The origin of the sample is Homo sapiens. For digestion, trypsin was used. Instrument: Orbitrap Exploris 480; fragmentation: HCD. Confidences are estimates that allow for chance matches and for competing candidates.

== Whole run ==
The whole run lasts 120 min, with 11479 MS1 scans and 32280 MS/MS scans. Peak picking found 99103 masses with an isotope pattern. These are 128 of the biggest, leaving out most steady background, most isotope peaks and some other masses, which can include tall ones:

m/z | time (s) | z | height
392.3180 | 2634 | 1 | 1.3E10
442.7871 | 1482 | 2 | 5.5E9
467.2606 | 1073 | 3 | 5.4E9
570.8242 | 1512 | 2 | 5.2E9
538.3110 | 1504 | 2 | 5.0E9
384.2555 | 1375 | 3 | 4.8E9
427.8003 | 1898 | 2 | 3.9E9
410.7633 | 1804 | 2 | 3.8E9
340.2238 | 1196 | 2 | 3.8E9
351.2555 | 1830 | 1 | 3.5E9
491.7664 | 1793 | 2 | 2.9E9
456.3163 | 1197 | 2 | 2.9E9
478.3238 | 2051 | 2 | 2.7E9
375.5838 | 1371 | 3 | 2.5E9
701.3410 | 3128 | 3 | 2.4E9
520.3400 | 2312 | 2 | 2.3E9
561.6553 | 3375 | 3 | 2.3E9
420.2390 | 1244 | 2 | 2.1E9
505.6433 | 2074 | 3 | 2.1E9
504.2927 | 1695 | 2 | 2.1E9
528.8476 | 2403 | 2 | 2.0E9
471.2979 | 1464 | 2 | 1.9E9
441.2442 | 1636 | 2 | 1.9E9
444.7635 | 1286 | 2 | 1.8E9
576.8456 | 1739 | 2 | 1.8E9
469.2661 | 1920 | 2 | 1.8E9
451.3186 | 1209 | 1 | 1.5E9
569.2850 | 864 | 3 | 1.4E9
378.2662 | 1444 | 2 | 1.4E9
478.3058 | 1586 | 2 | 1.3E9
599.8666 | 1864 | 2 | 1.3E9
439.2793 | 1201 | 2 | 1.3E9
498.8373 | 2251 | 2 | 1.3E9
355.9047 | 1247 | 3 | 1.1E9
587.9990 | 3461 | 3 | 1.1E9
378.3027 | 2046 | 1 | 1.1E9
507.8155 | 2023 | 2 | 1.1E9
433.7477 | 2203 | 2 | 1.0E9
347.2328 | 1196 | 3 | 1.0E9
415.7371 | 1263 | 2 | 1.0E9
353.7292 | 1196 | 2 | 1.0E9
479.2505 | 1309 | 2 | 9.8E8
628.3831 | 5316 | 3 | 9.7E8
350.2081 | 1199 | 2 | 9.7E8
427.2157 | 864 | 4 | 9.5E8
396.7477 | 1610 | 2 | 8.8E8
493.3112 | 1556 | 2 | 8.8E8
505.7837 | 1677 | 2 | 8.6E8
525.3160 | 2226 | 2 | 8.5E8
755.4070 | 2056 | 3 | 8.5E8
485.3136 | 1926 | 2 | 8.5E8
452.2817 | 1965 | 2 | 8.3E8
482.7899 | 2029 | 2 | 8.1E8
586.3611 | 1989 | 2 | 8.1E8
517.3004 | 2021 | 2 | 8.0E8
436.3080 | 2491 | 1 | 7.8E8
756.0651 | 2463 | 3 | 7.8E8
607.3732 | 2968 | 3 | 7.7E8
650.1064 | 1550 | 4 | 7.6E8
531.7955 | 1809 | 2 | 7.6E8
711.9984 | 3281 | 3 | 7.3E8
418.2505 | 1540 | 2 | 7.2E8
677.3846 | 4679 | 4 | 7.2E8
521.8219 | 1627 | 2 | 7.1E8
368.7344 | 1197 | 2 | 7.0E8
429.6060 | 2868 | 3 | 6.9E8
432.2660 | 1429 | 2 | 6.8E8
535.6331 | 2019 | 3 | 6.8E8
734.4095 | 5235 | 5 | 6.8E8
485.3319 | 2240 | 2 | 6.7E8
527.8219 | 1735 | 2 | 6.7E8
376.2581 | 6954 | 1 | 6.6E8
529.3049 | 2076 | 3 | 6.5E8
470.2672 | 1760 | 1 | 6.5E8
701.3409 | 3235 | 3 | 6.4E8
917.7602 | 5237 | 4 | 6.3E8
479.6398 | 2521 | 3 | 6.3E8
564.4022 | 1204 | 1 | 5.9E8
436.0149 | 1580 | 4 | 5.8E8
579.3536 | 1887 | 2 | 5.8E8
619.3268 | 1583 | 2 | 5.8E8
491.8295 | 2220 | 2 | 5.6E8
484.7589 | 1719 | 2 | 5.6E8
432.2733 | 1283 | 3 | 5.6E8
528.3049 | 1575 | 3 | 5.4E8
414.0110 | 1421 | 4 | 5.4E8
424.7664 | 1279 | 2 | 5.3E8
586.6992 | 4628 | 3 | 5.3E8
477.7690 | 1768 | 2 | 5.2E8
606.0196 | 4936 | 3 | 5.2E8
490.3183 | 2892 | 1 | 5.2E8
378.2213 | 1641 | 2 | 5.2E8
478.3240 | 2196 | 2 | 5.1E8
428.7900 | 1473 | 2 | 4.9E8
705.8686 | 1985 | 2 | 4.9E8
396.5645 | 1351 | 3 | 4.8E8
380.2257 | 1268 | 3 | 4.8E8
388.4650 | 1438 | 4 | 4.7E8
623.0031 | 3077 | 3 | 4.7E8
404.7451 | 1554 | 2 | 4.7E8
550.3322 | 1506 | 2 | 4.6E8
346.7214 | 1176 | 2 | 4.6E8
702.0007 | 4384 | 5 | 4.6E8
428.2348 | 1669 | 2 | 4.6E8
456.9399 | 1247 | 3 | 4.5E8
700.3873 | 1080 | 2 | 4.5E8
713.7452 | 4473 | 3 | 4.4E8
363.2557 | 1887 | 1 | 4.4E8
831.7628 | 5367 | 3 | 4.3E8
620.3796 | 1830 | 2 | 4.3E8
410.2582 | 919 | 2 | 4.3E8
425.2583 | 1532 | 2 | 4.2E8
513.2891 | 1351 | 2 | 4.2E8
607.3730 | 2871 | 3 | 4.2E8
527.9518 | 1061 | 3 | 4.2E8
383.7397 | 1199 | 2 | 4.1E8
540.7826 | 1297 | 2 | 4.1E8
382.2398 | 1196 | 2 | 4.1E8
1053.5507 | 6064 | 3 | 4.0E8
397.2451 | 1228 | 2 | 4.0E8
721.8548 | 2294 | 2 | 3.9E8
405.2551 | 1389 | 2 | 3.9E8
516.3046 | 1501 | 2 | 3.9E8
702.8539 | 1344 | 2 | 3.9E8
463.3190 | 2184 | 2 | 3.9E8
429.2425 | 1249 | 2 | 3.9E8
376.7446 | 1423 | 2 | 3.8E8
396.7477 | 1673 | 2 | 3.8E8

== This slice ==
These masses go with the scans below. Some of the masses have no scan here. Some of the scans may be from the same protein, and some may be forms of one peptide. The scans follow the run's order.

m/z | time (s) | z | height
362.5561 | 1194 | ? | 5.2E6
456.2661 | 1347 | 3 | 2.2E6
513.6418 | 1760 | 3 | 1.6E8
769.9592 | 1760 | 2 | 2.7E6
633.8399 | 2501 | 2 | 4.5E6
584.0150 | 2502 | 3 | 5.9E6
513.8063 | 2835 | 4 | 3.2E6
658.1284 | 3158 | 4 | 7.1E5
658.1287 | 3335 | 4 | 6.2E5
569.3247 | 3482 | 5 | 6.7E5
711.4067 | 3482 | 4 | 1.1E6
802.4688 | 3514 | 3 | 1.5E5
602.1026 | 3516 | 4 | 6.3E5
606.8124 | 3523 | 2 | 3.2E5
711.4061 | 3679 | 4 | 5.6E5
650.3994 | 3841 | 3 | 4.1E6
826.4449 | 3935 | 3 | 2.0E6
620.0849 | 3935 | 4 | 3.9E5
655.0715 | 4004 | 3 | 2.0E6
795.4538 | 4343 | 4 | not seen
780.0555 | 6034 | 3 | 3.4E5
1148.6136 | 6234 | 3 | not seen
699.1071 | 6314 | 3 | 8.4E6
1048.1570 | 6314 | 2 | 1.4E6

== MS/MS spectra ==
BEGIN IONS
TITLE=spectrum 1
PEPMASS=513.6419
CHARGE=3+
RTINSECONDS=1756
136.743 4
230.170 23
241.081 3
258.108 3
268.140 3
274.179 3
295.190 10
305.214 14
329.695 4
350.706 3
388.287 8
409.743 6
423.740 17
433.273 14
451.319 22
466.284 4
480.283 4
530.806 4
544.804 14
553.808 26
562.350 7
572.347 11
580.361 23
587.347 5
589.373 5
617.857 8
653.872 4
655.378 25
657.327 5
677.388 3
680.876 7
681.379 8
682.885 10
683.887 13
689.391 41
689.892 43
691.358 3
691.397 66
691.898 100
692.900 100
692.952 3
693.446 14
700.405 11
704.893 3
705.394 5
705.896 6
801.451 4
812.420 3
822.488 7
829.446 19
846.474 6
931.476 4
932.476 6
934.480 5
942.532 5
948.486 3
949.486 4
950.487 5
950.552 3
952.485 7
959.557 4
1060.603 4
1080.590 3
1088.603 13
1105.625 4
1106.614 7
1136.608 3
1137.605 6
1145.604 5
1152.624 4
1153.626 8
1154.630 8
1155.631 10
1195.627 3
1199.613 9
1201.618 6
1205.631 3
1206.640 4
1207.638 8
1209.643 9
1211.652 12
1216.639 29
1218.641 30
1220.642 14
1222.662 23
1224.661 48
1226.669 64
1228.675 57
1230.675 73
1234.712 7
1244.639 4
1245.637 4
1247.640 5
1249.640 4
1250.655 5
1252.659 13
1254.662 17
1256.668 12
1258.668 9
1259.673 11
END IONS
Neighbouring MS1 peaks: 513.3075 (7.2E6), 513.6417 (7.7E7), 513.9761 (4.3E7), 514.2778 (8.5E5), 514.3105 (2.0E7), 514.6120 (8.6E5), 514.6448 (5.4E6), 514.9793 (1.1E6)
Labelled peaks: {"451.319": "y1", "580.361": "y2", "693.446": "y3", "822.488": "y4", "950.552": "y5", "433.273": "b1", "589.373": "b2", "295.190": "b2²⁺", "846.474": "b4", "423.740": "b4²⁺", "959.557": "b5", "480.283": "b5²⁺", "1088.603": "b6", "544.804": "b6²⁺", "562.350": "y2-H2O", "572.347": "b2-NH3", "700.405": "b3-NH3", "350.706": "b3-NH3²⁺", "829.446": "b4-NH3", "942.532": "b5-NH3", "1060.603": "a6", "305.214": "tag ion"}
Call: (tmtpro)-QRQELEK(tmtpro)
Conf.: 0.99

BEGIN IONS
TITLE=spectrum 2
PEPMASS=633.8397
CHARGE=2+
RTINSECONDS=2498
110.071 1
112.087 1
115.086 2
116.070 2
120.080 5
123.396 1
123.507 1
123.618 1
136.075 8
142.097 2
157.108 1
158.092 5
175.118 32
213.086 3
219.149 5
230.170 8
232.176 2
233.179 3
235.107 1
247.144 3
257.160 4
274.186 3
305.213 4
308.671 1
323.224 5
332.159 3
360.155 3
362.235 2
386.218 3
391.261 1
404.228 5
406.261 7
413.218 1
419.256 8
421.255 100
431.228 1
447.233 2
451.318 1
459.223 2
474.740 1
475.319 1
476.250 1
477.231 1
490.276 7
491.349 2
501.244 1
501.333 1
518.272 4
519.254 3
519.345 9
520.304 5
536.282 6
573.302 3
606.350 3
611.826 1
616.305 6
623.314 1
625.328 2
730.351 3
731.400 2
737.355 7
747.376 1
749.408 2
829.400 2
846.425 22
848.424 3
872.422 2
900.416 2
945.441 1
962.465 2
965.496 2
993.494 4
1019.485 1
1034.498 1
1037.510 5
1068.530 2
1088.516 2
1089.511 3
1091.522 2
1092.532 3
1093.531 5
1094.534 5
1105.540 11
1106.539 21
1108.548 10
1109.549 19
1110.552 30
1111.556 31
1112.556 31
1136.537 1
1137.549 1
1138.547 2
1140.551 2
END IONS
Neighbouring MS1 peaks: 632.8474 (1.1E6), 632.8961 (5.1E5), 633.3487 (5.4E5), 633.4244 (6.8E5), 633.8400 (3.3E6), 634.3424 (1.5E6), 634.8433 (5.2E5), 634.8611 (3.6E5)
Labelled peaks: {"175.118": "y1", "274.186": "y2", "421.255": "y3", "536.282": "y4", "747.376": "y6", "848.424": "y7", "419.256": "b1", "520.304": "b2", "731.400": "b4", "846.425": "b5", "993.494": "b6", "157.108": "y1-H2O", "158.092": "y1-NH3", "257.160": "y2-NH3", "404.228": "y3-NH3", "518.272": "y4-H2O", "519.254": "y4-NH3", "616.305": "y5-NH3", "730.351": "y6-NH3", "829.400": "b5-NH3", "391.261": "a1", "606.350": "a3", "965.496": "a6", "625.328": "precursor-NH3²⁺", "213.086": "PN(deam) internal", "219.149": "FV-CO internal", "247.144": "FV internal", "360.155": "PN(deam)F internal", "459.223": "PN(deam)FV internal", "112.087": "immonium R-NH3", "120.080": "immonium F", "305.213": "tag ion"}
Call: (tmtpro)-NTNPN(deam)FVR
Conf.: 0.99

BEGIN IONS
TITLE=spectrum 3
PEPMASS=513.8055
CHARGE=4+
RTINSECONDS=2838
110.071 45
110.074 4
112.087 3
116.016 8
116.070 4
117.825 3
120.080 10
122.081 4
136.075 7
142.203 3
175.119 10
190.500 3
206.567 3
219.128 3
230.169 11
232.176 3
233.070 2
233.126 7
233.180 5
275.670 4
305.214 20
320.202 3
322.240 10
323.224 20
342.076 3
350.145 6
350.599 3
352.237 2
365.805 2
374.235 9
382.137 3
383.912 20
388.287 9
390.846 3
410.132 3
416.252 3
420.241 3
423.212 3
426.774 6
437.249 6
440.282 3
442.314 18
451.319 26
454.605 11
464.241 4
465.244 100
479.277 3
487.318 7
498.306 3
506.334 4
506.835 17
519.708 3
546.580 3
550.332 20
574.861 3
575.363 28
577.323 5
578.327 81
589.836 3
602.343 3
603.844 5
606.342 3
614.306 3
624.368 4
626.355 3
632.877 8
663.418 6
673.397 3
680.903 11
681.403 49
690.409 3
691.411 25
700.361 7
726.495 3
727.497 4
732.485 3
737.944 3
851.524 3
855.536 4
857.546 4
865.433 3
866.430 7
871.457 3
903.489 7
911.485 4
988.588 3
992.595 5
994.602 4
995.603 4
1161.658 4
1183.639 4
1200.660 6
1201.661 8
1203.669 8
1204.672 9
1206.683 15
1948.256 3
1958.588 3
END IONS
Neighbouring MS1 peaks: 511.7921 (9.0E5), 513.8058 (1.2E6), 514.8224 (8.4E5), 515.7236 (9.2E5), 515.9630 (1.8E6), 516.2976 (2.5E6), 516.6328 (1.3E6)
Labelled peaks: {"451.319": "y1", "442.314": "y2²⁺", "506.835": "y3²⁺", "575.363": "y4²⁺", "383.912": "y4³⁺", "632.877": "y5²⁺", "681.403": "y6²⁺", "454.605": "y6³⁺", "737.944": "y7²⁺", "465.244": "b1", "578.327": "b2", "691.411": "b3", "903.489": "b5", "624.368": "y5-NH3²⁺", "673.397": "b3-H2O", "437.249": "a1", "550.332": "a2", "663.418": "a3", "350.145": "PN(deam)H internal", "382.137": "N(deam)HE internal", "911.485": "PN(deam)HEK(tmtpro) internal", "110.071": "immonium H", "305.214": "tag ion"}
Call: (tmtpro)-C(cam)IIPN(deam)HEK(tmtpro)K(tmtpro)
Conf.: 0.99

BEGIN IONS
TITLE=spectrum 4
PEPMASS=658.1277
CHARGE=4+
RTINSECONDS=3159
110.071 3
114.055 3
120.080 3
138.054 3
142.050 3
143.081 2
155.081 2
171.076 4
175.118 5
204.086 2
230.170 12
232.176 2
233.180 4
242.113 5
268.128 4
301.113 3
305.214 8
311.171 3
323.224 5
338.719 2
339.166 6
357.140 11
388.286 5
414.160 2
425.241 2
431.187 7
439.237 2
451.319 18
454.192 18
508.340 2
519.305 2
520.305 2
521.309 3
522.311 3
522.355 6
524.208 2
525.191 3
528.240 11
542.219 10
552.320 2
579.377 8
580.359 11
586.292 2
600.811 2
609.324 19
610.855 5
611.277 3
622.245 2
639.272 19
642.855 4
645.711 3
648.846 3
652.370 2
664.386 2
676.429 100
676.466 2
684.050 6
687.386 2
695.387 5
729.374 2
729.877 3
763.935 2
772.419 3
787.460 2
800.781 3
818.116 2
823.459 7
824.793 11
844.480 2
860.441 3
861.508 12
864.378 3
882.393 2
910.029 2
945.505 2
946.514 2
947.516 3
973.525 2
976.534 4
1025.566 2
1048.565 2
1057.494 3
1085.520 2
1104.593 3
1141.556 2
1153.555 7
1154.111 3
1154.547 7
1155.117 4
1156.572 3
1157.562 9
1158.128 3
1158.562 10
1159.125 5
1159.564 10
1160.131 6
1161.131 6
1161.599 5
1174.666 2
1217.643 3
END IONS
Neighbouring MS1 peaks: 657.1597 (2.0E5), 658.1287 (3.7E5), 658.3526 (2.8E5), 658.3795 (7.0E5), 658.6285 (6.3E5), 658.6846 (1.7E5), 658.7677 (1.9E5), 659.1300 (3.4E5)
Labelled peaks: {"451.319": "y1", "580.359": "y2", "695.387": "y3", "664.386": "y6²⁺", "763.935": "y8²⁺", "439.237": "b5²⁺", "552.320": "b7²⁺", "1174.666": "b8", "687.386": "b10²⁺", "645.711": "b12³⁺", "1025.566": "b13²⁺", "684.050": "b13³⁺", "860.441": "b5-NH3", "973.525": "b6-NH3", "305.214": "tag ion"}
Call: (tmtpro)-ASREEILAQAK(tmtpro)EN(deam)EK(tmtpro)
Conf.: 0.85
Runners-up: something unlisted - 0.15

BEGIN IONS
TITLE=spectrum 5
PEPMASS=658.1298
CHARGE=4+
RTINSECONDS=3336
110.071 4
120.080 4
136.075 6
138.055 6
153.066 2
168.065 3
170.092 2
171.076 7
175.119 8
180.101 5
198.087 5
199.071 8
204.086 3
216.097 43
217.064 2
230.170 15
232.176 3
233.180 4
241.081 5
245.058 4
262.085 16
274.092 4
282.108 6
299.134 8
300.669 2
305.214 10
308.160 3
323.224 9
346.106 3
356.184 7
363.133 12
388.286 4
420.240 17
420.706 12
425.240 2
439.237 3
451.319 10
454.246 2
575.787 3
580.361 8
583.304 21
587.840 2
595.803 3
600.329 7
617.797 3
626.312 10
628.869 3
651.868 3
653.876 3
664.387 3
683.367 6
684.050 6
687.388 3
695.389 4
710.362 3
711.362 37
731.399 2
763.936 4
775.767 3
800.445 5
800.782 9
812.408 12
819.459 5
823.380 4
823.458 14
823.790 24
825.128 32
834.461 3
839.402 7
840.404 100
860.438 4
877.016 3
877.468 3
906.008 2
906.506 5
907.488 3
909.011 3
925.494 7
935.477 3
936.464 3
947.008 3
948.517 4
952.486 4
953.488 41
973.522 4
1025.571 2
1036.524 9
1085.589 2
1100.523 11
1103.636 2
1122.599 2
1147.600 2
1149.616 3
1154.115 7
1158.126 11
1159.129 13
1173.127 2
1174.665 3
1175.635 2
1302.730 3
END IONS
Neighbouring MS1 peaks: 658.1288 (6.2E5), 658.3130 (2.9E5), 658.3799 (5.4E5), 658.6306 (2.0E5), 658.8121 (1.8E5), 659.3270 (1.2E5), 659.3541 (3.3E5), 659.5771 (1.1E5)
Same precursor as scan 4, but 3 min later. Shared peaks include that scan's b10²⁺, b13²⁺, b13³⁺, y1, y2, y3, y6²⁺ and y8²⁺.
Labelled peaks: {"451.319": "y1", "580.361": "y2", "695.389": "y3", "628.869": "y5²⁺", "664.387": "y6²⁺", "763.936": "y8²⁺", "877.016": "y10²⁺", "877.468": "b5", "439.237": "b5²⁺", "1103.636": "b7", "1174.665": "b8", "587.840": "b8²⁺", "1302.730": "b9", "651.868": "b9²⁺", "687.388": "b10²⁺", "1025.571": "b13²⁺", "684.050": "b13³⁺", "731.399": "b4-NH3", "860.438": "b5-NH3", "973.522": "b6-NH3", "653.876": "precursor-NH3⁴⁺", "305.214": "tag ion"}
Call: (tmtpro)-ASREEILAQAK(tmtpro)EN(deam)EK(tmtpro)
Conf.: 0.75
Runners-up: something unlisted - 0.25

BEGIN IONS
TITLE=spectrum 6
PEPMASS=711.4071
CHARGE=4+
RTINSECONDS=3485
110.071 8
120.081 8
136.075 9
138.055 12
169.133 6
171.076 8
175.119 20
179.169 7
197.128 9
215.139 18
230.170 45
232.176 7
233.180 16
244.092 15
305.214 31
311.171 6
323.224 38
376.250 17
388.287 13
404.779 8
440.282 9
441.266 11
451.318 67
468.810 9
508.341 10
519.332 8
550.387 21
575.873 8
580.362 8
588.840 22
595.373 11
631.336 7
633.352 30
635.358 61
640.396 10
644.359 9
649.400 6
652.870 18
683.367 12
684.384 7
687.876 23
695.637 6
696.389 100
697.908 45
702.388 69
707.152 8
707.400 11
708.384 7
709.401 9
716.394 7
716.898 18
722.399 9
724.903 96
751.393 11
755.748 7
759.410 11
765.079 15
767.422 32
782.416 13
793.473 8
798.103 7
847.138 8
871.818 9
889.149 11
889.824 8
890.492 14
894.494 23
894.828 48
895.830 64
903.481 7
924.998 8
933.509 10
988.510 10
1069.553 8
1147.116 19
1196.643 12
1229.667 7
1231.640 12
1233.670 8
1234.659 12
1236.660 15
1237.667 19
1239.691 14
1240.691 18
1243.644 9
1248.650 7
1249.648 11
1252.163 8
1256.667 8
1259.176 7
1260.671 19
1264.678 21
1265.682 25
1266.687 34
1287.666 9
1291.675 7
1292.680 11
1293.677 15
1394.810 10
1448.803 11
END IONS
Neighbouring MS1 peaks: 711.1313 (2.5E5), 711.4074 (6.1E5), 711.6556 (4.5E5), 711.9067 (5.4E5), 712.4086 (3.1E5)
Labelled peaks: {"451.318": "y1", "550.387": "y2", "793.473": "y4", "1448.803": "y10", "724.903": "y10²⁺", "782.416": "y11²⁺", "903.481": "y13²⁺", "376.250": "b1", "404.779": "b2²⁺", "468.810": "b3²⁺", "519.332": "b4²⁺", "575.873": "b5²⁺", "640.396": "b6²⁺", "1394.810": "b7", "697.908": "b7²⁺", "933.509": "b11²⁺", "1147.116": "b15²⁺", "765.079": "b15³⁺", "1196.643": "b16²⁺", "798.103": "b16³⁺", "716.394": "y10-NH3²⁺", "924.998": "b11-NH3²⁺", "707.152": "precursor-NH3⁴⁺", "305.214": "tag ion", "707.400": "precursor-NH3⁴⁺ M+1"}
Call: (tmtpro)-AK(tmtpro)QTLEN(deam)ERGELANEVK(tmtpro)
Conf.: 0.99

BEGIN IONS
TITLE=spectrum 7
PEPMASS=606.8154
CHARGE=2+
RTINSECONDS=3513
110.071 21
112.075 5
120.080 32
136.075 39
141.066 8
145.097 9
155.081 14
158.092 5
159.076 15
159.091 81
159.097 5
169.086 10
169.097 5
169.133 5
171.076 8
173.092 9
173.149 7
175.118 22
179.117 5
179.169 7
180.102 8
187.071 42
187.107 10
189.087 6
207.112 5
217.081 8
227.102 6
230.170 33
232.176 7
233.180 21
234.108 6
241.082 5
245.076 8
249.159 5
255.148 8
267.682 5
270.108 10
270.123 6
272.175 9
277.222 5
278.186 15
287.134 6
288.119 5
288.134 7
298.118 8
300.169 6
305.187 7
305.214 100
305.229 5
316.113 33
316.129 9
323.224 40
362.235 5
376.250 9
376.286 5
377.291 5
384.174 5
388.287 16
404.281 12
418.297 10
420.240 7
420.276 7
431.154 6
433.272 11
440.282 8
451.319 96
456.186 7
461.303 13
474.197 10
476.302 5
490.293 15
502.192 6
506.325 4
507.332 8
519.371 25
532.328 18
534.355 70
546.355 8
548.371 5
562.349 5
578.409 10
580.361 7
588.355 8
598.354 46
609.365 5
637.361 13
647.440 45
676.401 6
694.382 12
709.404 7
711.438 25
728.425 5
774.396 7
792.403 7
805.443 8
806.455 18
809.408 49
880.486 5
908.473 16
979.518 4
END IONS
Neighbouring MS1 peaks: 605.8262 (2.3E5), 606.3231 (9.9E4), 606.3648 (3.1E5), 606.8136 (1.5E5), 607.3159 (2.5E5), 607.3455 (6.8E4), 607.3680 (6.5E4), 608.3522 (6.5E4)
Labelled peaks: {"451.319": "y1", "598.354": "y2", "711.438": "y3", "187.071": "b2", "316.113": "b3", "502.192": "b4", "534.355": "y2-CH4SO", "647.440": "y3-CH4SO", "880.486": "y4-NH3", "159.076": "a2", "288.119": "a3", "474.197": "a4", "431.154": "DEW internal", "159.091": "immonium W", "305.214": "tag ion"}
Call: ADEWLM(ox)K(tmtpro)
Conf.: 0.98

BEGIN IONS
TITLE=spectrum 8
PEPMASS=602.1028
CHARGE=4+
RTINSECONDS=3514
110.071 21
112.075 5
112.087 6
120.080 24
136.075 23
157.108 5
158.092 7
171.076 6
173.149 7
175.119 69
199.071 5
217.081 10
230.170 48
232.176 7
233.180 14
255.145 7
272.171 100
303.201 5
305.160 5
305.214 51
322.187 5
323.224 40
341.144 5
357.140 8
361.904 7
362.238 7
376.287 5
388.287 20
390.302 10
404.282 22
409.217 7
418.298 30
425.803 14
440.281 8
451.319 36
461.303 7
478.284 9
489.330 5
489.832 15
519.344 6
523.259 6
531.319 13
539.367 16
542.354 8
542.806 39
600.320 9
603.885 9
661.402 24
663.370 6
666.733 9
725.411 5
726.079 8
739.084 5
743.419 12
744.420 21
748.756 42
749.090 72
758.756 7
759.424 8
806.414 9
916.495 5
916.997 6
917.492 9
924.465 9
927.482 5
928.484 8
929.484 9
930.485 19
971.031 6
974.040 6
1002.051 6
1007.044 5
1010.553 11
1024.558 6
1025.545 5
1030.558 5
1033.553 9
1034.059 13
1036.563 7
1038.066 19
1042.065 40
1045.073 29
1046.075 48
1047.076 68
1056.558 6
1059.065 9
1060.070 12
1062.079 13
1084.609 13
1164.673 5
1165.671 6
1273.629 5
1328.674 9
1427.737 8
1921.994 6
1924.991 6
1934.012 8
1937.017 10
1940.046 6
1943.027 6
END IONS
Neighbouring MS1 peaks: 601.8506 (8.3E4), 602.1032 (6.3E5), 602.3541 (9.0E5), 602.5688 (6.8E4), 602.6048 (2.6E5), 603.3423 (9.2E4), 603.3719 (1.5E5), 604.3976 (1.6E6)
Labelled peaks: {"175.119": "y1", "322.187": "y2", "409.217": "y3", "523.259": "y4", "478.284": "y5²⁺", "1084.609": "y6", "542.806": "y6²⁺", "600.320": "y7²⁺", "1328.674": "y8", "1427.737": "y9", "663.370": "y11³⁺", "418.298": "b1", "425.803": "b2²⁺", "489.832": "b3²⁺", "539.367": "b4²⁺", "603.885": "b5²⁺", "661.402": "b6²⁺", "157.108": "y1-H2O", "158.092": "y1-NH3", "305.160": "y2-NH3", "390.302": "a1", "806.414": "EDEK(tmtpro) internal", "112.087": "immonium R-NH3", "120.080": "immonium F", "305.214": "tag ion"}
Call: (tmtpro)-LK(tmtpro)QVEDEK(tmtpro)NSFR
Conf.: 0.99

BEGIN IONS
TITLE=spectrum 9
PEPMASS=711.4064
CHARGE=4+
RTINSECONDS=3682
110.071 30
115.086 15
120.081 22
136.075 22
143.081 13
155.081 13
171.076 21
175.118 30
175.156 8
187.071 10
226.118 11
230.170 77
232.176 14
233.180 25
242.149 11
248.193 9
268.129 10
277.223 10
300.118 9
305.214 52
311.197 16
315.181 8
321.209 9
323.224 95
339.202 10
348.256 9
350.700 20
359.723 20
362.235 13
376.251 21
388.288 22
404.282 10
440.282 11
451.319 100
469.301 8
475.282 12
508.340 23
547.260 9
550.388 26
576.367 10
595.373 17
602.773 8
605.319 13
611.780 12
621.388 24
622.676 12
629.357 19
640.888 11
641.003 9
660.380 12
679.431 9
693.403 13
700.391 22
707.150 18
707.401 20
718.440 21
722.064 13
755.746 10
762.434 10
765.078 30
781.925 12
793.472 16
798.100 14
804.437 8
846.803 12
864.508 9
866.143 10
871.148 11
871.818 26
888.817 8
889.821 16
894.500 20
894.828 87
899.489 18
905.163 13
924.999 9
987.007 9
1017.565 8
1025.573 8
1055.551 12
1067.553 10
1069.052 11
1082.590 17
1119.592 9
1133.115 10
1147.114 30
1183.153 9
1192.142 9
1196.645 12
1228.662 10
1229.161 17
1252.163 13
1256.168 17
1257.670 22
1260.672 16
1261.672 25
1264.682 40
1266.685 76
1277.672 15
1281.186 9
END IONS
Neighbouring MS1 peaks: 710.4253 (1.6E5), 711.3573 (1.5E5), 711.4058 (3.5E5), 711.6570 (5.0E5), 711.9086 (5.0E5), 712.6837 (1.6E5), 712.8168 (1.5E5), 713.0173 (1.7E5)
The same precursor as scan 6, but 3 min later. A modification may sit on another residue here, which would move the fragments between the two sites. The peaks in common include that scan's b1, b15²⁺, b15³⁺, b16²⁺, b16³⁺, y1, y2 and y4.
Labelled peaks: {"451.319": "y1", "550.388": "y2", "679.431": "y3", "793.472": "y4", "864.508": "y5", "660.380": "y9²⁺", "781.925": "y11²⁺", "376.251": "b1", "469.301": "b3²⁺", "576.367": "b5²⁺", "640.888": "b6²⁺", "762.434": "b8²⁺", "622.676": "b11³⁺", "1025.573": "b13²⁺", "1082.590": "b14²⁺", "722.064": "b14³⁺", "1147.114": "b15²⁺", "765.078": "b15³⁺", "1196.645": "b16²⁺", "798.100": "b16³⁺", "924.999": "b11-NH3²⁺", "348.256": "a1", "707.150": "precursor-NH3⁴⁺", "305.214": "tag ion", "707.401": "precursor-NH3⁴⁺ M+1"}
Call: (tmtpro)-AK(tmtpro)Q(deam)TLENERGELANEVK(tmtpro)
Conf.: 0.98

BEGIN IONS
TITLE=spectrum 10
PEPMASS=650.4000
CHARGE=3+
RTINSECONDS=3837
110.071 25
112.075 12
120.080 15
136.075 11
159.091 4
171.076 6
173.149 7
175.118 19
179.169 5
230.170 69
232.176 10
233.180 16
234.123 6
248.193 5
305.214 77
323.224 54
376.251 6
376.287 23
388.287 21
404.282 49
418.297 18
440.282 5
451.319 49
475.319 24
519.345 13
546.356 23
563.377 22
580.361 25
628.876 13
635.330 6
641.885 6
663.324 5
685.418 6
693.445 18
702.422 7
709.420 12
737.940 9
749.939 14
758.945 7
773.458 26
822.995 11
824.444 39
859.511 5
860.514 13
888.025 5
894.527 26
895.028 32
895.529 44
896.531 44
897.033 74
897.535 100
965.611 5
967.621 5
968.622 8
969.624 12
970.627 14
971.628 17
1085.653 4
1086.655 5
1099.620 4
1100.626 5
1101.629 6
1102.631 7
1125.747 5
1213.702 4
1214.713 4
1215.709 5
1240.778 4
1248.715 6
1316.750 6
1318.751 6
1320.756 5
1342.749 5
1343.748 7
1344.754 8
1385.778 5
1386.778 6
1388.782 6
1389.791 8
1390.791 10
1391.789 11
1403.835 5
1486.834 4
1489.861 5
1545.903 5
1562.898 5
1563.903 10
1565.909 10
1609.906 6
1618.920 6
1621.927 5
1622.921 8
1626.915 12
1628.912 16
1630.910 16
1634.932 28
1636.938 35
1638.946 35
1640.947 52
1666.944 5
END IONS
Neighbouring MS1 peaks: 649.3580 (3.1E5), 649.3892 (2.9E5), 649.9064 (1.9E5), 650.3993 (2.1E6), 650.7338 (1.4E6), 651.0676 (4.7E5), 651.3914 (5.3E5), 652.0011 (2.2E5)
Labelled peaks: {"451.319": "y1", "580.361": "y2", "693.445": "y3", "1125.747": "y4", "563.377": "y4²⁺", "1240.778": "y5", "1403.835": "y6", "702.422": "y6²⁺", "737.940": "y7²⁺", "1545.903": "y8", "773.458": "y8²⁺", "404.282": "b1", "475.319": "b2", "546.356": "b3", "709.420": "b4", "824.444": "b5", "628.876": "b6²⁺", "685.418": "b7²⁺", "749.939": "b8²⁺", "376.287": "a1", "136.075": "immonium Y", "305.214": "tag ion"}
Call: (tmtpro)-VAAYDK(tmtpro)LEK(tmtpro)
Conf.: 0.99

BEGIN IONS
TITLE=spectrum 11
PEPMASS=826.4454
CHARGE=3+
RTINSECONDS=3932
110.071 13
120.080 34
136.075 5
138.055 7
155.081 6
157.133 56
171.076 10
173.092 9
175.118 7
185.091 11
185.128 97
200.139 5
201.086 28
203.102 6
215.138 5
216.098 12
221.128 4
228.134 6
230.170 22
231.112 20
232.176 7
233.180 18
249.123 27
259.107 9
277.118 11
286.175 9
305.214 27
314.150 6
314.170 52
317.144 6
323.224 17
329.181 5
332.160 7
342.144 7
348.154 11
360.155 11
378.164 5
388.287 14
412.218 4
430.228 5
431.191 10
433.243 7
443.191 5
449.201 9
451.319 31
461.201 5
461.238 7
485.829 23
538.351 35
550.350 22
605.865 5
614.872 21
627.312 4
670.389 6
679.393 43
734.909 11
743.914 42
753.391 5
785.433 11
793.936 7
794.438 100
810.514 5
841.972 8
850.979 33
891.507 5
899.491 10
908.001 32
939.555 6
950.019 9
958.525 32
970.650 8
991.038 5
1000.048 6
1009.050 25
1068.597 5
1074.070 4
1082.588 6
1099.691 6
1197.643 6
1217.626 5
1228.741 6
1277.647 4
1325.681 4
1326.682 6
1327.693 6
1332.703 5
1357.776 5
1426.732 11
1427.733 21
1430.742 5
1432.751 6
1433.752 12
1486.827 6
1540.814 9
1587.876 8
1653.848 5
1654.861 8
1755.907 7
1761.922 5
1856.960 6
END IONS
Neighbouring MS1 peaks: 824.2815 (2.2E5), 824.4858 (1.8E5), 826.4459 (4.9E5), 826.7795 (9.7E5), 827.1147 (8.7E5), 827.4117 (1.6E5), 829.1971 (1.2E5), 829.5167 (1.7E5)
Labelled peaks: {"451.319": "y1", "538.351": "y2", "970.650": "y3", "485.829": "y3²⁺", "1099.691": "y4", "550.350": "y4²⁺", "1228.741": "y5", "614.872": "y5²⁺", "1357.776": "y6", "679.393": "y6²⁺", "1486.827": "y7", "743.914": "y7²⁺", "1587.876": "y8", "794.438": "y8²⁺", "850.979": "y9²⁺", "908.001": "y10²⁺", "958.525": "y11²⁺", "1009.050": "y12²⁺", "1082.588": "y13²⁺", "185.128": "b2", "314.170": "b3", "461.238": "b4", "605.865": "y5-H2O²⁺", "670.389": "y6-H2O²⁺", "734.909": "y7-H2O²⁺", "785.433": "y8-H2O²⁺", "841.972": "y9-H2O²⁺", "899.491": "y10-NH3²⁺", "950.019": "y11-NH3²⁺", "1000.048": "y12-H2O²⁺", "1074.070": "y13-NH3²⁺", "157.133": "a2", "286.175": "a3", "433.243": "a4", "173.092": "AE-CO internal", "185.091": "TT-H2O internal", "200.139": "NL-CO internal", "201.086": "AE internal", "203.102": "TT internal", "215.138": "LT internal", "216.098": "TN internal", "221.128": "FT-CO internal", "228.134": "NL internal", "231.112": "FT-H2O internal", "249.123": "FT internal", "259.107": "EF-H2O internal", "277.118": "EF internal", "317.144": "TTN internal", "329.181": "TNL internal", "348.154": "AEF internal", "360.155": "EFT-H2O internal", "378.164": "EFT internal", "430.228": "TTNL internal", "449.201": "AEFT internal", "120.080": "immonium F", "305.214": "tag ion"}
Call: IAEFTTNLTEEEEK(tmtpro)SK(tmtpro)
Conf.: 0.99

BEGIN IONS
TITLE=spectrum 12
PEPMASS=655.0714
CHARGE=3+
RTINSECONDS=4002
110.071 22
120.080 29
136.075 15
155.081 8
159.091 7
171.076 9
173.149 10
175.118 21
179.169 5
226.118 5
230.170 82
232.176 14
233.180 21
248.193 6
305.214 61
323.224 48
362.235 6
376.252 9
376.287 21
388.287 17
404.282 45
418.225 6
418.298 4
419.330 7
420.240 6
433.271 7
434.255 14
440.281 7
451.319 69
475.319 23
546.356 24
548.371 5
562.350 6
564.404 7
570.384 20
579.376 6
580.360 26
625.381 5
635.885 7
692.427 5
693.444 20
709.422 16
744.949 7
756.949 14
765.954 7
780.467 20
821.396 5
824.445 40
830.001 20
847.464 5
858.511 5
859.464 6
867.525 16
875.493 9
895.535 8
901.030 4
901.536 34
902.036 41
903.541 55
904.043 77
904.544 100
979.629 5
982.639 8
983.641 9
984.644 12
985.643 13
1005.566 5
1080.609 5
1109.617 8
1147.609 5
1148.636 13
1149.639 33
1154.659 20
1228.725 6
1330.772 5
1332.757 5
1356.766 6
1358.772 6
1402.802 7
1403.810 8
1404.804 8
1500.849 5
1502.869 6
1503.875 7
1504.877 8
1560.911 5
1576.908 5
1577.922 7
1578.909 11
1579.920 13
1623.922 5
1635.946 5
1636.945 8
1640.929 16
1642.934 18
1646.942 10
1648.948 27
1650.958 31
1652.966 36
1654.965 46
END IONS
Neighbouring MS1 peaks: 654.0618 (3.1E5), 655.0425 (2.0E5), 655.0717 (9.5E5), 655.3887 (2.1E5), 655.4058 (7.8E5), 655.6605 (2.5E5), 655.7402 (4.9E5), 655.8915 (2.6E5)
Labelled peaks: none made
Call: unassigned

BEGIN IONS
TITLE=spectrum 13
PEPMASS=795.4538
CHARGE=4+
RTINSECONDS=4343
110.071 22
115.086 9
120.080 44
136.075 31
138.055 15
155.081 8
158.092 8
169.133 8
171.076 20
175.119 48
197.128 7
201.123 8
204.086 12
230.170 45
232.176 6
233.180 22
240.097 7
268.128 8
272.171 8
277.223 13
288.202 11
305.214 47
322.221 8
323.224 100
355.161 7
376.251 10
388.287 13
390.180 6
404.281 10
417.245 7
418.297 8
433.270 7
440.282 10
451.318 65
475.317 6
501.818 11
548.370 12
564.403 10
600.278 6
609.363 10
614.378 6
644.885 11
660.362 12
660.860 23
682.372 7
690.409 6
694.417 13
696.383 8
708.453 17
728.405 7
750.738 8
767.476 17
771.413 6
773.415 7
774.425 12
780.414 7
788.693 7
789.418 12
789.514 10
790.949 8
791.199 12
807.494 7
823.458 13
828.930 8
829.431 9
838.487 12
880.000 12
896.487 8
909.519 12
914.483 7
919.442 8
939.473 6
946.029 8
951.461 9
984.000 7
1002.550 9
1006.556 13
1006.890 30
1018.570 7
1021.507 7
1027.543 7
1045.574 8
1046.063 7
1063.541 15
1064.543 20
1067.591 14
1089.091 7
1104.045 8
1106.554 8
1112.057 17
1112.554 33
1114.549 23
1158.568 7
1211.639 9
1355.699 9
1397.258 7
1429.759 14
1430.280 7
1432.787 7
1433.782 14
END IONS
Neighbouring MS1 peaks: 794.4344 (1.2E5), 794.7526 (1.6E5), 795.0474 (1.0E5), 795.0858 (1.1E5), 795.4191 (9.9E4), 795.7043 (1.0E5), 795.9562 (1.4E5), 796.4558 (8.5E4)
Labelled peaks: {"175.119": "y1", "896.487": "y12²⁺", "946.029": "y13²⁺", "1045.574": "y15²⁺", "1089.091": "y16²⁺", "433.270": "b1", "501.818": "b3²⁺", "609.363": "b5²⁺", "644.885": "b6²⁺", "694.417": "b7²⁺", "823.458": "b9²⁺", "880.000": "b10²⁺", "696.383": "b13³⁺", "158.092": "y1-NH3", "790.949": "precursor-H2O⁴⁺", "791.199": "precursor-NH3⁴⁺", "110.071": "immonium H", "305.214": "tag ion"}
Call: (tmtpro)-QK(tmtpro)HSQAVEELAEQLE(me)QTK(tmtpro)R
Conf.: 0.45
Runners-up: (tmtpro)-QK(tmtpro)HSQAVEELAE(me)QLEQTK(tmtpro)R - 0.40; something unlisted - 0.15
The doubt is over which residue is modified.

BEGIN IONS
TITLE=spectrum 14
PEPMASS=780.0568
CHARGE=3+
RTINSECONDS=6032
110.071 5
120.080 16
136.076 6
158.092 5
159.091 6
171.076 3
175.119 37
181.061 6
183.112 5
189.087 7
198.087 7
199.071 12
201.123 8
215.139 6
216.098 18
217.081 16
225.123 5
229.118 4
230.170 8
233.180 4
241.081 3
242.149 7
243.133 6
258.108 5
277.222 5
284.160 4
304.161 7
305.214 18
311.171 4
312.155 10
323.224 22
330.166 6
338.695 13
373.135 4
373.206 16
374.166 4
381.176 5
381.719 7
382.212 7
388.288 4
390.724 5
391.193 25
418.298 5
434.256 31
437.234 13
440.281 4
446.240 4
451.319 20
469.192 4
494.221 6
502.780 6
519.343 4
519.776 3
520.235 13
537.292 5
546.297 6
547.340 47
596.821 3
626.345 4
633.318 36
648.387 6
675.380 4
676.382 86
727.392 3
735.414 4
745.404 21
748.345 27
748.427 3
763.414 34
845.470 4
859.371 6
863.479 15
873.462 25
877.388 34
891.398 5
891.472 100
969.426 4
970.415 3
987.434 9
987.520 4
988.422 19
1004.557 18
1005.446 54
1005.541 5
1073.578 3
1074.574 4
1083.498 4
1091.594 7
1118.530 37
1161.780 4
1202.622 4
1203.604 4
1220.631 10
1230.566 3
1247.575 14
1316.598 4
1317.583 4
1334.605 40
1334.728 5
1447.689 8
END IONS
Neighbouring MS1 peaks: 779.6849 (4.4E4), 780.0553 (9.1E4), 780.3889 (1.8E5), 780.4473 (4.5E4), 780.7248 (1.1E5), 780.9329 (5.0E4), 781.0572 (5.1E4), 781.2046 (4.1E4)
Labelled peaks: {"175.119": "y1", "304.161": "y2", "391.193": "y3", "520.235": "y4", "633.318": "y5", "748.345": "y6", "877.388": "y7", "1005.446": "y8", "1118.530": "y9", "1247.575": "y10", "1334.605": "y11", "1447.689": "y12", "434.256": "b1", "547.340": "b2", "676.382": "b3", "763.414": "b4", "891.472": "b5", "1004.557": "b6", "1091.594": "b7", "1220.631": "b8", "158.092": "y1-NH3", "374.166": "y3-NH3", "859.371": "y7-H2O", "987.434": "y8-H2O", "988.422": "y8-NH3", "494.221": "y8-H2O²⁺", "1316.598": "y11-H2O", "1317.583": "y11-NH3", "745.404": "b4-H2O", "873.462": "b5-H2O", "987.520": "b6-NH3", "1073.578": "b7-H2O", "1202.622": "b8-H2O", "1203.604": "b8-NH3", "519.343": "a2", "648.387": "a3", "735.414": "a4", "863.479": "a5", "183.112": "IS-H2O internal", "189.087": "ES-CO internal", "198.087": "SQ-H2O internal", "199.071": "ES-H2O internal", "201.123": "IS internal", "215.139": "LE-CO internal", "216.098": "SQ internal", "217.081": "ES internal", "225.123": "LE-H2O internal", "229.118": "DL internal", "242.149": "QI internal", "243.133": "LE internal", "258.108": "QE internal", "312.155": "LES-H2O internal", "330.166": "LES internal", "373.135": "QED internal", "305.214": "tag ion", "1074.574": "b7-H2O M+1"}
Call: (tmtpro)-ELESQISELQEDLESER
Conf.: 0.99

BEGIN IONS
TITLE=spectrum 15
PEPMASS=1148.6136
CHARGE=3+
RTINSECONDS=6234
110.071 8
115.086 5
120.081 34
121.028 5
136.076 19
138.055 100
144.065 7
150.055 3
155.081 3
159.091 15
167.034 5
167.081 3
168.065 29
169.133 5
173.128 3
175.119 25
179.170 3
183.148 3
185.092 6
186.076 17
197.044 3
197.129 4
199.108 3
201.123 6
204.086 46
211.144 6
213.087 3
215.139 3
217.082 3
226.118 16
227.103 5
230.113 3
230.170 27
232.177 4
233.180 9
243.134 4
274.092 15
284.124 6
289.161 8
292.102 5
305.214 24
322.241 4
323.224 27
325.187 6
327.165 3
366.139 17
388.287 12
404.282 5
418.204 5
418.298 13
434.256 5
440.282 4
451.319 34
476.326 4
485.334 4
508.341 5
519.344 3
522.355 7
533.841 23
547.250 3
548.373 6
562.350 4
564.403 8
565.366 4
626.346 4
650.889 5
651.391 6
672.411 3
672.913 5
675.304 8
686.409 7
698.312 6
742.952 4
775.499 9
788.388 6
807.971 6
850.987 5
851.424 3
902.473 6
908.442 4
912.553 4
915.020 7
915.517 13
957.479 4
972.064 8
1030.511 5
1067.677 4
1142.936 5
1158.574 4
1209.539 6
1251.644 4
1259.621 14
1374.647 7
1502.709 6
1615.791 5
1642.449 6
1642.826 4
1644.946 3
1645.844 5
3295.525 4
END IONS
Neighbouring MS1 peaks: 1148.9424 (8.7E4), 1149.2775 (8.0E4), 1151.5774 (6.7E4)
Labelled peaks: {"175.119": "y1", "289.161": "y2", "418.204": "y3", "547.250": "y4", "675.304": "y5", "788.388": "y6", "1030.511": "y8", "1158.574": "y9", "1259.621": "y10", "1374.647": "y11", "1502.709": "y12", "1615.791": "y13", "418.298": "b1", "519.344": "b2", "476.326": "b3²⁺", "533.841": "b4²⁺", "650.889": "b6²⁺", "686.409": "b7²⁺", "742.952": "b8²⁺", "850.987": "b10²⁺", "915.020": "b11²⁺", "1142.936": "precursor-NH3³⁺", "120.081": "immonium F", "305.214": "tag ion", "651.391": "b6²⁺ M+1", "915.517": "b11²⁺ M+1"}
Call: (tmtpro)-LTK(tmtpro)DFSALESQLQDTQELLQEENR
Conf.: 0.90

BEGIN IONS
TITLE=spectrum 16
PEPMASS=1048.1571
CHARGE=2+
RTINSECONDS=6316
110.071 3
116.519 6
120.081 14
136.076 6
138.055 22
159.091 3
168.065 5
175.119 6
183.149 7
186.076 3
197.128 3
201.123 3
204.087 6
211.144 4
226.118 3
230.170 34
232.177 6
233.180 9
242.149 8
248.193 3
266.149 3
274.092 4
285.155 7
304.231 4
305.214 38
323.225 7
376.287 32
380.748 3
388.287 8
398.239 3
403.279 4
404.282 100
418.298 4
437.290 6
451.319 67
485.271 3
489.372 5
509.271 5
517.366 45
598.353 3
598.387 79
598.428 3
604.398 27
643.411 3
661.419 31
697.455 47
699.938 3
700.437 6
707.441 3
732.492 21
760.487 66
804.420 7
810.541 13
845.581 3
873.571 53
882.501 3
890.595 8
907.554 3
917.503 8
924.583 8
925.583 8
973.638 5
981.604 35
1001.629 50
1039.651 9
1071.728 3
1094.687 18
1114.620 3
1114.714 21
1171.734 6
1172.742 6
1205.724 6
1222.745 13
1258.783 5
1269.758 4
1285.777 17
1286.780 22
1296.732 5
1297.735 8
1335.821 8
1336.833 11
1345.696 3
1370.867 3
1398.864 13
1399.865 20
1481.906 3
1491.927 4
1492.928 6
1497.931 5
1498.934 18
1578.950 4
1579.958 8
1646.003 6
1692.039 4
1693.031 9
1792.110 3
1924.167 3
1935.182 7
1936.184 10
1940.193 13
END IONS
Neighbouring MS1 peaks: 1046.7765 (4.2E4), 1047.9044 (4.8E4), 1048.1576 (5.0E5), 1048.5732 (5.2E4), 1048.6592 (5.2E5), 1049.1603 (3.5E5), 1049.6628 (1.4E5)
Labelled peaks: {"451.319": "y1", "598.387": "y2", "697.455": "y3", "810.541": "y4", "924.583": "y5", "981.604": "y6", "1094.687": "y7", "1222.745": "y8", "1335.821": "y9", "1491.927": "y11", "1578.950": "y12", "1692.039": "y13", "404.282": "b1", "517.366": "b2", "604.398": "b3", "661.419": "b4", "760.487": "b5", "873.571": "b6", "1001.629": "b7", "1114.714": "b8", "1171.734": "b9", "1285.777": "b10", "1398.864": "b11", "1497.931": "b12", "907.554": "y5-NH3", "1205.724": "y8-NH3", "643.411": "b4-H2O", "376.287": "a1", "489.372": "a2", "732.492": "a5", "845.581": "a6", "973.638": "a7", "1370.867": "a11", "1039.651": "precursor-NH3²⁺", "201.123": "IS internal", "242.149": "LQ internal", "285.155": "LGN internal", "398.239": "GVLQ internal", "120.081": "immonium F", "305.214": "tag ion", "925.583": "y5 M+1", "1172.742": "b9 M+1", "1286.780": "b10 M+1", "1336.833": "y9 M+1", "1399.865": "b11 M+1", "1492.928": "y11 M+1"}
Call: (tmtpro)-VISGVLQLGNIVFK(tmtpro)
Conf.: 0.99

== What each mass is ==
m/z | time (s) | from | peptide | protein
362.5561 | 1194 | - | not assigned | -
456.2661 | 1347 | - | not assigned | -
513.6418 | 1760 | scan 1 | (tmtpro)-QRQELEK(tmtpro) | MYH9
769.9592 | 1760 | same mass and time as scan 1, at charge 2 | (tmtpro)-QRQELEK(tmtpro) | MYH9
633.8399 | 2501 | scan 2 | (tmtpro)-NTNPN(deam)FVR | MYH9 (or a close relative)
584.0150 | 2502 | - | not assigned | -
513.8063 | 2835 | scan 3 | (tmtpro)-C(cam)IIPN(deam)HEK(tmtpro)K(tmtpro) | MYH9
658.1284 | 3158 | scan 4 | (tmtpro)-ASREEILAQAK(tmtpro)EN(deam)EK(tmtpro) | MYH9
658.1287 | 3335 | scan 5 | (tmtpro)-ASREEILAQAK(tmtpro)EN(deam)EK(tmtpro) (uncertain) | MYH9, if the peptide is right
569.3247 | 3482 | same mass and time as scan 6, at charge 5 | (tmtpro)-AK(tmtpro)QTLEN(deam)ERGELANEVK(tmtpro) | MYH9
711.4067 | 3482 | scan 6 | (tmtpro)-AK(tmtpro)QTLEN(deam)ERGELANEVK(tmtpro) | MYH9
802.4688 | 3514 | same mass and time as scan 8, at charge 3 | (tmtpro)-LK(tmtpro)QVEDEK(tmtpro)NSFR | MYH9
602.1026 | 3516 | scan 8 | (tmtpro)-LK(tmtpro)QVEDEK(tmtpro)NSFR | MYH9
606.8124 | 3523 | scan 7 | ADEWLM(ox)K(tmtpro) | MYH9 (or a close relative)
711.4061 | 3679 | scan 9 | (tmtpro)-AK(tmtpro)Q(deam)TLENERGELANEVK(tmtpro) | MYH9
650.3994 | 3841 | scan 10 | (tmtpro)-VAAYDK(tmtpro)LEK(tmtpro) | MYH9
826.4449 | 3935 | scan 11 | IAEFTTNLTEEEEK(tmtpro)SK(tmtpro) | MYH9
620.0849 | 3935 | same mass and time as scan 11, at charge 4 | IAEFTTNLTEEEEK(tmtpro)SK(tmtpro) | MYH9
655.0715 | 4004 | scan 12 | not assigned | -
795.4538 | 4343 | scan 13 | (tmtpro)-QK(tmtpro)HSQAVEELAEQLE(me)QTK(tmtpro)R (site uncertain) | MYH9
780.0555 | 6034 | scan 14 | (tmtpro)-ELESQISELQEDLESER | MYH9
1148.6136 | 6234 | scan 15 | (tmtpro)-LTK(tmtpro)DFSALESQLQDTQELLQEENR | MYH9
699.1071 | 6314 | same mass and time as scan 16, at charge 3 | (tmtpro)-VISGVLQLGNIVFK(tmtpro) | MYH9
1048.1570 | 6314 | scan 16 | (tmtpro)-VISGVLQLGNIVFK(tmtpro) | MYH9

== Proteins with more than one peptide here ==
- Scans 1, 2, 3, 4, 6, 7, 8, 9, 10, 11, 13, 14, 15 and 16: 13 peptides of Myosin-9 (MYH9, P35579). These scans cover residues 342-355, 581-587, 663-679, 1001-1016, 1042-1048, 1108-1124, 1192-1210, 1218-1234, 1299-1322, 1331-1342, 1405-1413 and 1659-1673 of its 1960 residues. 2 of the peptides could also come from a close relative. Scan 5 may belong here too.